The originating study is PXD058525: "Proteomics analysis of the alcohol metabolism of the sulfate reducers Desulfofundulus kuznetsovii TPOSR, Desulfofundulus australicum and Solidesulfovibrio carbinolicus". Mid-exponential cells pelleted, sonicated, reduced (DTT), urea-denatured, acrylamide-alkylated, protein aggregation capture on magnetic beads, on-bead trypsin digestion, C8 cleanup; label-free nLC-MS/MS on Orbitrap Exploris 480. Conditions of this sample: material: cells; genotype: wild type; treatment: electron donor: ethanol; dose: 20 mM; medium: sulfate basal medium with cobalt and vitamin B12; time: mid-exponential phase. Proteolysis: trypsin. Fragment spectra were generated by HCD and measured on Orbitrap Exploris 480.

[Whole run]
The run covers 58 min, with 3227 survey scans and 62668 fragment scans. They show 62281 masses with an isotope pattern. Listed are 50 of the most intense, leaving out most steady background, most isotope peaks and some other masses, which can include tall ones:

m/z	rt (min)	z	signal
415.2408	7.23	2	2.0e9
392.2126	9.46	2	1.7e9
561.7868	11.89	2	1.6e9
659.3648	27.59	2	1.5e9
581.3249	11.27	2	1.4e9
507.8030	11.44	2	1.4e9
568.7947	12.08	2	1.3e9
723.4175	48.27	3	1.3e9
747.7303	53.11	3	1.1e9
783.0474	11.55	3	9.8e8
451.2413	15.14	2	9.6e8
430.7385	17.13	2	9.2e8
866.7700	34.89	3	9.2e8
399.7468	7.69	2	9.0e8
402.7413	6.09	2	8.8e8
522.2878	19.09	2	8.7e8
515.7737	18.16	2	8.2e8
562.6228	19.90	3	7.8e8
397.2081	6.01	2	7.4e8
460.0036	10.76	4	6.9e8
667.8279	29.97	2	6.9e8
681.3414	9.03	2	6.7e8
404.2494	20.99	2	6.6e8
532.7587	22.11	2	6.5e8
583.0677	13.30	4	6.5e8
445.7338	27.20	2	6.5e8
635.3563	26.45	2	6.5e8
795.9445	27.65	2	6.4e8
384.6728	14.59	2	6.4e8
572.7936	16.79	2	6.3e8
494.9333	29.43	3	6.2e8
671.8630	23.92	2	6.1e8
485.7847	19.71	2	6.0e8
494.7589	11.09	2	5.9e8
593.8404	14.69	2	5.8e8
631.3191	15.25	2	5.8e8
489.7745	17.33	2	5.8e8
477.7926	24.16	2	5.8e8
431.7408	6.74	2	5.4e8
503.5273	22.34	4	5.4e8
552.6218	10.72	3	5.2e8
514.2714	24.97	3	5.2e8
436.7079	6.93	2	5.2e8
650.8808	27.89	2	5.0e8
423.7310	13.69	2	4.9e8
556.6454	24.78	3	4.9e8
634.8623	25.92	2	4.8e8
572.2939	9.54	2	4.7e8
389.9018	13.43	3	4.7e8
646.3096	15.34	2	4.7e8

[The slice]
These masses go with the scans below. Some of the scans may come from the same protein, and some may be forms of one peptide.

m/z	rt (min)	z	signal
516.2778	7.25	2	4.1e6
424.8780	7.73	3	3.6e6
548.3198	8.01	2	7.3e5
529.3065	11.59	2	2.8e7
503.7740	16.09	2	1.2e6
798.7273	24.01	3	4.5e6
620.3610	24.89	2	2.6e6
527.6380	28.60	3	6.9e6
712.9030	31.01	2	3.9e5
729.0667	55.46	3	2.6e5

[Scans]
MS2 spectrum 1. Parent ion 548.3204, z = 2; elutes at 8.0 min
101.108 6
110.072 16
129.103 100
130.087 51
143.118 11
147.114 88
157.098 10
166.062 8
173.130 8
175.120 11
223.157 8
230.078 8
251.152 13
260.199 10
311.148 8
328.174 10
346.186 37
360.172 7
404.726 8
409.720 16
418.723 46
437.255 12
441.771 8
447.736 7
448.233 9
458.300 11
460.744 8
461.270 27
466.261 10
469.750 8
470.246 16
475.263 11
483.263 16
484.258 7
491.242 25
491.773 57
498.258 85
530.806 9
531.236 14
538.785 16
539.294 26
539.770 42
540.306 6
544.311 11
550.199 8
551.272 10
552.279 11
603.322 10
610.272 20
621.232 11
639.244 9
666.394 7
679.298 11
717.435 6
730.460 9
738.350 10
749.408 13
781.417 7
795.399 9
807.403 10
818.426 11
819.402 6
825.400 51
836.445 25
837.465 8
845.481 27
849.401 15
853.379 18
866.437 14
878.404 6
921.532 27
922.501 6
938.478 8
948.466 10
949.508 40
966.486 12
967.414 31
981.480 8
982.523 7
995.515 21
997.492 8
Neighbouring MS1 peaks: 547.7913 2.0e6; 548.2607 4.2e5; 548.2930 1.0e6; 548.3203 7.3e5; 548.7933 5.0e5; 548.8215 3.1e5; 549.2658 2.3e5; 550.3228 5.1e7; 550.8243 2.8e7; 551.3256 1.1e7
Labelled peaks: y1 (147.114), y2 (260.199), y4 (461.270), y6 (730.460), y7 (845.481), y8(2+) (491.773), b2 (251.152), b6 (749.408), b7 (836.445), b7(2+) (418.723), b8 (949.508), b8(2+) (475.263), y1-18 (129.103), y1-17 (130.087), y8-17(2+) (483.263), b7-18 (818.426), b7-17 (819.402), b7-18(2+) (409.720), b8-18(2+) (466.261), a2 (223.157), a8 (921.532), imm K (101.108), imm H (110.072)
First choice: LHDRLNSLK [99%]

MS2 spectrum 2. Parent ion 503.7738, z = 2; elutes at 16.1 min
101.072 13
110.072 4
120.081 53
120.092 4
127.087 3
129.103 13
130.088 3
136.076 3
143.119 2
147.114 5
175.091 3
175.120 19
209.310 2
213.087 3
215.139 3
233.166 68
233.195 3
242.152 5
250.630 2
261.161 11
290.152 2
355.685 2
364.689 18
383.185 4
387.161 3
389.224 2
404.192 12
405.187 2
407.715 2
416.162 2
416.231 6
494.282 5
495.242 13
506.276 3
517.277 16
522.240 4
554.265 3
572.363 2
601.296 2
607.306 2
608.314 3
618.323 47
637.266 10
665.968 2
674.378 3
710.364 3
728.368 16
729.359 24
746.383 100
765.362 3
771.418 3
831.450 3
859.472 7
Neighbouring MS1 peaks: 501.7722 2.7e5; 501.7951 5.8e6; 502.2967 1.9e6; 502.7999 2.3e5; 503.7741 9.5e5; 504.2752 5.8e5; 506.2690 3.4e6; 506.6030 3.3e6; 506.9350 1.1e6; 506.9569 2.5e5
Labelled peaks: y1 (175.120), y2 (290.152), y3 (404.192), y4 (517.277), y5 (618.323), y6 (746.383), y7 (859.472), b2 (261.161), b3 (389.224), y3-17 (387.161), y4-17(2+) (250.630), y5-17 (601.296), y6-18 (728.368), y6-17 (729.359), y6-18(2+) (364.689), a2 (233.166), int(TL) (215.139), int(IQ) (242.152), imm Q (101.072), imm F (120.081)
First choice: FIQTLNDR [99%]

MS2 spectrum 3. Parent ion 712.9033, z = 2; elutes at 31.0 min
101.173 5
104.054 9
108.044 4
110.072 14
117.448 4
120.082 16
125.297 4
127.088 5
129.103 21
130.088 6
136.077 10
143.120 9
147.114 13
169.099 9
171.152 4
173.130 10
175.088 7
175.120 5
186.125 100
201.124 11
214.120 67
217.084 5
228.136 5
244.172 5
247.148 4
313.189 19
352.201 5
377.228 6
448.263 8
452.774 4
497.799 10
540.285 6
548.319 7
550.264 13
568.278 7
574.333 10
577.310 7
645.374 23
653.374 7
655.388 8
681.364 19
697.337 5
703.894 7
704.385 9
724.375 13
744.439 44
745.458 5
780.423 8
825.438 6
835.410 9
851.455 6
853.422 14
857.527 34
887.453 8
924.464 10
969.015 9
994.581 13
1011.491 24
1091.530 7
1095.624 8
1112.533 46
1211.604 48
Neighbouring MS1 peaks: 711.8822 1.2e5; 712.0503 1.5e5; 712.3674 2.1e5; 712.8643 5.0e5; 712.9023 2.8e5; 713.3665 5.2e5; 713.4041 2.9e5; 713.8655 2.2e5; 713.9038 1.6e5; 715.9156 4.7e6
Labelled peaks: y1 (175.120), y5 (574.333), y6 (645.374), y7 (744.439), y8 (857.527), y9 (994.581), y9(2+) (497.799), y10 (1095.624), y10(2+) (548.319), y12(2+) (655.388), b2 (217.084), b5 (568.278), b6 (681.364), b7 (780.423), b8 (851.455), b5-18 (550.264), parent-18(2+) (703.894), parent-17(2+) (704.385), int(LTH) (352.201), imm H (110.072)
First choice: DTLTHLVAATINR [99%]
Apparently also in the isolation window: NVVTSAEFEAMVK (2+, m/z 712.86): y1 (147.114), b2 (214.120), b3 (313.189), y4 (448.263), y6 (724.375), y7 (853.422), y9 (1011.491), y10 (1112.533), y11 (1211.604)

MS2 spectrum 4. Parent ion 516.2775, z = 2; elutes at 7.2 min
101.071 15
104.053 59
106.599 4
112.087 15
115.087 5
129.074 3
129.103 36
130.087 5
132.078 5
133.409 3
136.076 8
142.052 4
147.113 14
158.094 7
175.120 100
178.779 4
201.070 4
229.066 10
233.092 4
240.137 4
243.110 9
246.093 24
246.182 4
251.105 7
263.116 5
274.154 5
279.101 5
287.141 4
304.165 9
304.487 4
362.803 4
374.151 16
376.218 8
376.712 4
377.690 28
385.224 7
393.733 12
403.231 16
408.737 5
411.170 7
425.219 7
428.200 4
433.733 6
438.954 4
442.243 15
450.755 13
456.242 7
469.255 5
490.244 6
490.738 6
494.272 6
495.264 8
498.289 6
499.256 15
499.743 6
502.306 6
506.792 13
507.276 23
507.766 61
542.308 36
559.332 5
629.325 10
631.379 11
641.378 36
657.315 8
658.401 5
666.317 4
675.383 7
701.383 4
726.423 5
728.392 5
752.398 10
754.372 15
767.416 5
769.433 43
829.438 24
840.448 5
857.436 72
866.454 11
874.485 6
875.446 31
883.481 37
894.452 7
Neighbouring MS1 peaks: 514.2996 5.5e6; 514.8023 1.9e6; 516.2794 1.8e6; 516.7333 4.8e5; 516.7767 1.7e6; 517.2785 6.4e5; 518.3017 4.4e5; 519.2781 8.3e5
Labelled peaks: y1 (175.120), y2 (304.165), y3 (403.231), y4 (559.332), y5 (658.401), y6(2+) (393.733), y7(2+) (450.755), b2 (246.093), b3 (374.151), b5 (629.325), b6 (728.392), b7 (857.436), y1-17 (158.094), y2-17 (287.141), y3-18 (385.224), y4-17 (542.308), y5-17 (641.378), y6-17 (769.433), y7-17 (883.481), y7-17(2+) (442.243), b2-17 (229.066), a7 (829.438), parent-18(2+) (507.276), parent-17(2+) (507.766), int(NQ) (243.110), imm Q (101.071), imm M (104.053), imm R-17 (112.087)
First choice: MNQVRVER [99%]

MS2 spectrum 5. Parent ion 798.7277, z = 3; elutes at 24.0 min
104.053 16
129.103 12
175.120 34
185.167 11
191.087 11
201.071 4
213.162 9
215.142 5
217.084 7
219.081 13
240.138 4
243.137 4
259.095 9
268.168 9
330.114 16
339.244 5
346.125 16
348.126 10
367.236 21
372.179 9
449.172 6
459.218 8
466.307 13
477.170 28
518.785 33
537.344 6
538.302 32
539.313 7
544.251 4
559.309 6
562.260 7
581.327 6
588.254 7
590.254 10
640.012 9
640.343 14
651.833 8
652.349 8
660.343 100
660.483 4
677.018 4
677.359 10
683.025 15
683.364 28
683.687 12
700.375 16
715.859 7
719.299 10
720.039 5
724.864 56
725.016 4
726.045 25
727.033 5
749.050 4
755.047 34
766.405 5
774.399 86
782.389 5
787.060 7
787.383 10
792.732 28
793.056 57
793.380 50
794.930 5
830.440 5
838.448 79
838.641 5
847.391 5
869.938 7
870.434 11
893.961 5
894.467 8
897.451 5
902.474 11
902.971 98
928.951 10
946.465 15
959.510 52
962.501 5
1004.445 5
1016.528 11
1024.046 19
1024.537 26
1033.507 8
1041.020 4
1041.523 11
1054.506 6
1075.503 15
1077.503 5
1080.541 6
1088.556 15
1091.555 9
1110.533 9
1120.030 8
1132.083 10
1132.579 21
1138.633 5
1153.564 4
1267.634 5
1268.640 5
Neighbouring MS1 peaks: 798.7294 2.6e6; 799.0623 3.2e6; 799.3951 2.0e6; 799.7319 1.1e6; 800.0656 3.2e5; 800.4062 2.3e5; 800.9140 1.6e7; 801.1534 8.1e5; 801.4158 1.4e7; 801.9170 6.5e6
Labelled peaks: y1 (175.120), y4 (538.302), y6 (766.405), y9(2+) (518.785), y12(2+) (660.343), y13(2+) (724.864), y14(2+) (774.399), y15(2+) (838.448), y16(2+) (902.971), y17(2+) (959.510), y18(2+) (1024.046), y18(3+) (683.025), y19(2+) (1088.556), y19(3+) (726.045), y20(2+) (1132.083), y20(3+) (755.047), b2 (219.081), b3 (348.126), b4 (477.170), b5 (590.254), b6 (719.299), b7 (847.391), b8 (946.465), b9 (1075.503), b17(2+) (928.951), b20(2+) (1110.533), y8-17 (962.501), y12-17(2+) (651.833), y13-18(2+) (715.859), y16-18(2+) (893.961), y16-17(2+) (894.467), b2-18 (201.071), b3-18 (330.114), a2 (191.087), a4 (449.172), a5 (562.260), parent-18(3+) (792.732), parent-17(3+) (793.056), int(EL-28) (215.142), int(SE) (217.084), int(EL) (243.137), int(EE) (259.095), int(SEE) (346.125), int(EEL) (372.179), imm M (104.053), y18(3+) 13C (683.364), y20(2+) 13C (1132.579)
First choice: MSEELEKVEPGEGGRIDSYIR [99%]

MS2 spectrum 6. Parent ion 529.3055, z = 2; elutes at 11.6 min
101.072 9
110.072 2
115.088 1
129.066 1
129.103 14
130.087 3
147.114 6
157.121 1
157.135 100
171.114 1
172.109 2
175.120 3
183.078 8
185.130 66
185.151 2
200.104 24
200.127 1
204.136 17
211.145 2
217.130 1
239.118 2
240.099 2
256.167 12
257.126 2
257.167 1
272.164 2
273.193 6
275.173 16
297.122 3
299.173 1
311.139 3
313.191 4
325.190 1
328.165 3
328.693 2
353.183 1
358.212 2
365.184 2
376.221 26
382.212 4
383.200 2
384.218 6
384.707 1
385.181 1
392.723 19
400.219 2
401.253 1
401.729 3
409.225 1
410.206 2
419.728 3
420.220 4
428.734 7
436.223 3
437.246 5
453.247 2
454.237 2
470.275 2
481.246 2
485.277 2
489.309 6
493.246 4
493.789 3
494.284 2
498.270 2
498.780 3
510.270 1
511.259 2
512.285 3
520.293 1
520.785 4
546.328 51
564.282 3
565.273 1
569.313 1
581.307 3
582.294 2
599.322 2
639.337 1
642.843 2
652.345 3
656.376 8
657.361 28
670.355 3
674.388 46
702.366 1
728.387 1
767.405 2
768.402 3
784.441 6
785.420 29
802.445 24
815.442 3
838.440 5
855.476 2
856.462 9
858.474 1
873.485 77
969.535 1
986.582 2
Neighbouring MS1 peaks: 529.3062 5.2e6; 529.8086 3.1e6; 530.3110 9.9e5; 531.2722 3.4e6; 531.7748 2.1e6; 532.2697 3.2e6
Labelled peaks: y1 (147.114), y2 (204.136), y3 (275.173), y4 (376.221), y5 (489.309), y6 (546.328), y7 (674.388), y8 (802.445), y8(2+) (401.729), y9 (873.485), y9(2+) (437.246), y10(2+) (493.789), b2 (185.130), b3 (256.167), b5 (512.285), b6 (569.313), y1-18 (129.103), y1-17 (130.087), y4-18 (358.212), y7-18 (656.376), y7-17 (657.361), y7-18(2+) (328.693), y8-18 (784.441), y8-17 (785.420), y8-18(2+) (392.723), y9-18 (855.476), y9-17 (856.462), y9-17(2+) (428.734), y10-17 (969.535), y10-17(2+) (485.277), a2 (157.135), int(AG) (129.066), int(GL) (171.114), int(AQ-28) (172.109), int(AQ) (200.104), int(QQ) (257.126), int(GLT) (272.164), int(QGL) (299.173), int(LAQ) (313.191), int(AQQ) (328.165), int(QGLT) (400.219), imm Q (101.072)
First choice: ALAQQGLTAGK [99%]

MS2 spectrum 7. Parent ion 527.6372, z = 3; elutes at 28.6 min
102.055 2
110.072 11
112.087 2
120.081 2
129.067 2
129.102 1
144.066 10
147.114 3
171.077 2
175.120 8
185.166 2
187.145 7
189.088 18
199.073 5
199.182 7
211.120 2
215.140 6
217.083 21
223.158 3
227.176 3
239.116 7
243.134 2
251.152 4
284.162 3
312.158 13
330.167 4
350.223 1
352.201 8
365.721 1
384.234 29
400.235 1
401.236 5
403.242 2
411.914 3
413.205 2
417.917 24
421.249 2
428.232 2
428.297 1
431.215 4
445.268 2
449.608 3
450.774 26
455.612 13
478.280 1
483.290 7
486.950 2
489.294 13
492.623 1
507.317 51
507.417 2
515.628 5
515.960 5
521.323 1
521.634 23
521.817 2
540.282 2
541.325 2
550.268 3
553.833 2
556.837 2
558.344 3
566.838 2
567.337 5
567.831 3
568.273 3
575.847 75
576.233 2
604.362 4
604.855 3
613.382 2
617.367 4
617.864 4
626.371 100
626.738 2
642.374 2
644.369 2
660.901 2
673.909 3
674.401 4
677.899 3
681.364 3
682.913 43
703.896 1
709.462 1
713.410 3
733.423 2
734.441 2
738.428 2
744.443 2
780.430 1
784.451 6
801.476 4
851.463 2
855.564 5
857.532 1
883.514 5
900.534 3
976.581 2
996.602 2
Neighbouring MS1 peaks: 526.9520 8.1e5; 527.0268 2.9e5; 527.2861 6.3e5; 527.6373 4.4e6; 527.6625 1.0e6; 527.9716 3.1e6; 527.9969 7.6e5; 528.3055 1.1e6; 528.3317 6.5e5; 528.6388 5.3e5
Relative to scan 3, this peptide measures about 156.10 Da heavier. The peaks in common include that scan's b2, b5, b6, b7, b8 and y1. Moved by the same mass, divided by the ion's charge: scan 3's y6 to 801.476 (y7 here), y7 to 900.534 (y8 here), y9(2+) to 575.847 (y10(2+) here), y10(2+) to 626.371 (y11(2+) here).
Labelled peaks: y1 (175.120), y3 (445.268), y4 (558.344), y6(2+) (365.721), y7 (801.476), y7(2+) (401.236), y8 (900.534), y8(2+) (450.774), y9(2+) (507.317), y10(2+) (575.847), y11(2+) (626.371), y11(3+) (417.917), y12(2+) (682.913), y12(3+) (455.612), y13(3+) (489.294), b2 (217.083), b3 (330.167), b4 (431.215), b5 (568.273), b6 (681.364), b7 (780.430), b8 (851.463), b13(2+) (703.896), y3-17 (428.232), y4-17 (541.325), y5-17 (642.374), y6-17 (713.410), y7-17 (784.451), y8-17 (883.514), y9-17 (996.602), y10-18(2+) (566.838), y10-17(2+) (567.337), y11-18(2+) (617.367), y11-17(2+) (617.864), y12-18(2+) (673.909), y12-17(2+) (674.401), b2-18 (199.073), b3-18 (312.158), b4-18 (413.205), b5-18 (550.268), a2 (189.088), a5 (540.282), parent-18(3+) (521.634), int(TL-28) (187.145), int(TH-28) (211.120), int(TL) (215.140), int(HL-28) (223.158), int(TH) (239.116), int(HL) (251.152), int(HLV) (350.223), int(LTH) (352.201), int(INR) (384.234), imm H (110.072), imm R-17 (112.087)
First choice: DTLTHLVAATINRR [99%]

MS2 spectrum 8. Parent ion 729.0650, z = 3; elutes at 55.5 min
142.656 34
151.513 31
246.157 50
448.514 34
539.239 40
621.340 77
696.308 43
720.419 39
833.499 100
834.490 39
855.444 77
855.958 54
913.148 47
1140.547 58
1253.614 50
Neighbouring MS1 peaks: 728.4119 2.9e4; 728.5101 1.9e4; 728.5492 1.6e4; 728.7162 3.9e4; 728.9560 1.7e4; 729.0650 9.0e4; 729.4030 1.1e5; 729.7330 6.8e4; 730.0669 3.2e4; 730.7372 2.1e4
Labelled peaks: y2 (246.157), y5 (621.340), y6 (720.419), y7 (833.499), b10 (1140.547), b11 (1253.614)
First choice: ITNHIMDLSDLVLVLFDAR [90%]

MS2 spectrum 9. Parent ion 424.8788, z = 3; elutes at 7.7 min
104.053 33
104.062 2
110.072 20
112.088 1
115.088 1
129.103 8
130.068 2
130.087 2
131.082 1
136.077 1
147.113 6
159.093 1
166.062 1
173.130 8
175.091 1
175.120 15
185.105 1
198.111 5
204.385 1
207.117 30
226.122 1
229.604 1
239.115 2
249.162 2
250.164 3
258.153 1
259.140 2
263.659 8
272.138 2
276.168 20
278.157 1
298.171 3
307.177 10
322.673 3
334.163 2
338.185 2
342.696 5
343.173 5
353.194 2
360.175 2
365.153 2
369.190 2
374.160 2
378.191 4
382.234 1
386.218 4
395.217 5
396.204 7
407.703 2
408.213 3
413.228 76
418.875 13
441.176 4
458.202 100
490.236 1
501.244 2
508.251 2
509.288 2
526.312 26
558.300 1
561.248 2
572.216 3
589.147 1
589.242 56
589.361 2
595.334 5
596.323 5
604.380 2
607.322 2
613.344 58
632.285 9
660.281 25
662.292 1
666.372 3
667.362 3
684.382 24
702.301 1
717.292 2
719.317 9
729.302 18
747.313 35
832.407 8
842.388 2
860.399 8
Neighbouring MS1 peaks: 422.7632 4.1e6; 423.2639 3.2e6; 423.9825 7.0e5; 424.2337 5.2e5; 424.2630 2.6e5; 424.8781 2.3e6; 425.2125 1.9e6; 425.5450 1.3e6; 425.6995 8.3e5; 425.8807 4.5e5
Labelled peaks: y1 (175.120), y2 (276.168), y3 (413.228), y3(2+) (207.117), y4 (526.312), y4(2+) (263.659), y5 (613.344), y5(2+) (307.177), y6 (684.382), y6(2+) (342.696), y7(2+) (408.213), y9(2+) (501.244), b2 (272.138), b3 (343.173), b4 (458.202), b4(2+) (229.604), b5 (589.242), b6 (660.281), b7 (747.313), b7(2+) (374.160), b8 (860.399), y2-17 (259.140), y3-18 (395.217), y3-17 (396.204), y3-18(2+) (198.111), y4-17 (509.288), y5-18 (595.334), y5-17 (596.323), y5-18(2+) (298.171), y6-18 (666.372), y6-17 (667.362), b4-17 (441.176), b5-17 (572.216), b7-18 (729.302), b7-18(2+) (365.153), b8-18 (842.388), a5 (561.248), a6 (632.285), a7 (719.317), a8 (832.407), parent-18(3+) (418.875), int(HT) (239.115), int(SIH) (338.185), imm M (104.053), imm H (110.072), imm R-17 (112.088)
First choice: RDADMASIHTR [99%]

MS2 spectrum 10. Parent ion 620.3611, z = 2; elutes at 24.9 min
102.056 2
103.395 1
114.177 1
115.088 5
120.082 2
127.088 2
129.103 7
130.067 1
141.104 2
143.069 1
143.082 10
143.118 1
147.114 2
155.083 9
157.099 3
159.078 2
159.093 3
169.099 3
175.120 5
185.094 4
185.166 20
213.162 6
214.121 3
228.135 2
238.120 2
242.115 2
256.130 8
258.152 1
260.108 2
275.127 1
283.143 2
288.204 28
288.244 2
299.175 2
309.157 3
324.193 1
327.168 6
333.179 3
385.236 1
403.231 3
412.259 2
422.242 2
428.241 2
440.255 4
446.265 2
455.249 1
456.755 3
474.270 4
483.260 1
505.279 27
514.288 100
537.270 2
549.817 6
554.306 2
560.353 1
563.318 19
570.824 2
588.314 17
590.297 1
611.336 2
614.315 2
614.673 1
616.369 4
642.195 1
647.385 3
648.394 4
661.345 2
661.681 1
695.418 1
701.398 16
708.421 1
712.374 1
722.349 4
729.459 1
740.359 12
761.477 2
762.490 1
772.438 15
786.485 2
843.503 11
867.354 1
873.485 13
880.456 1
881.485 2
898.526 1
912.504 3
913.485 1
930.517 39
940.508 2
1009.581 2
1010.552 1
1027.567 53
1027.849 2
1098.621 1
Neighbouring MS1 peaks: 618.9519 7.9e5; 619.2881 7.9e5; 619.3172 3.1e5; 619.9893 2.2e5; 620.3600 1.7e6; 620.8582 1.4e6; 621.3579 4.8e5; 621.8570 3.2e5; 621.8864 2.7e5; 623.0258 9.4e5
Labelled peaks: y1 (175.120), y2 (288.204), y3 (403.231), y4 (474.270), y5 (588.314), y6 (701.398), y7 (772.438), y8 (873.485), y9 (930.517), y10 (1027.567), y10(2+) (514.288), y11(2+) (570.824), b2 (213.162), y8-18(2+) (428.241), y9-18 (912.504), y9-17 (913.485), y9-18(2+) (456.755), y10-18(2+) (505.279), a2 (185.166), int(PG-28) (127.088), int(PG) (155.083), int(GT) (159.078), int(LN) (228.135), int(PGT-18) (238.120), int(PGT) (256.130), int(ALN) (299.175), int(PGTA) (327.168), int(PGTAL) (440.255)
First choice: VLPGTALNADLR [99%]

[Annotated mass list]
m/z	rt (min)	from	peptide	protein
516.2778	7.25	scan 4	MNQVRVER	Dynamin family protein (A0A4P6HRD0)
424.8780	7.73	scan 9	RDADMASIHTR	Dynamin family protein (A0A4P6HRD0)
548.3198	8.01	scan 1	LHDRLNSLK	Dynamin family protein (A0A4P6HRD0)
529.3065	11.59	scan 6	ALAQQGLTAGK	Dynamin family protein (A0A4P6HRD0)
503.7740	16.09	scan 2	FIQTLNDR	Dynamin family protein (A0A4P6HRD0)
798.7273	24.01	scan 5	MSEELEKVEPGEGGRIDSYIR	Dynamin family protein (A0A4P6HRD0)
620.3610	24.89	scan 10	VLPGTALNADLR	Dynamin family protein (A0A4P6HRD0)
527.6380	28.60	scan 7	DTLTHLVAATINRR	Dynamin family protein (A0A4P6HRD0)
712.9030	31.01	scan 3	DTLTHLVAATINR	Dynamin family protein (A0A4P6HRD0)
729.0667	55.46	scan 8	ITNHIMDLSDLVLVLFDAR	Dynamin family protein (A0A4P6HRD0)

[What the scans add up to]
- Scans 1, 2, 3, 4, 5, 6, 7, 8, 9 and 10: 10 peptides of Dynamin family protein (C3Y92_19490, A0A4P6HRD0, Solidesulfovibrio carbinolicus). These scans cover residues 6-14, 107-118, 124-144, 176-194, 203-216, 247-257, 283-301 and 463-470 of its 500 residues.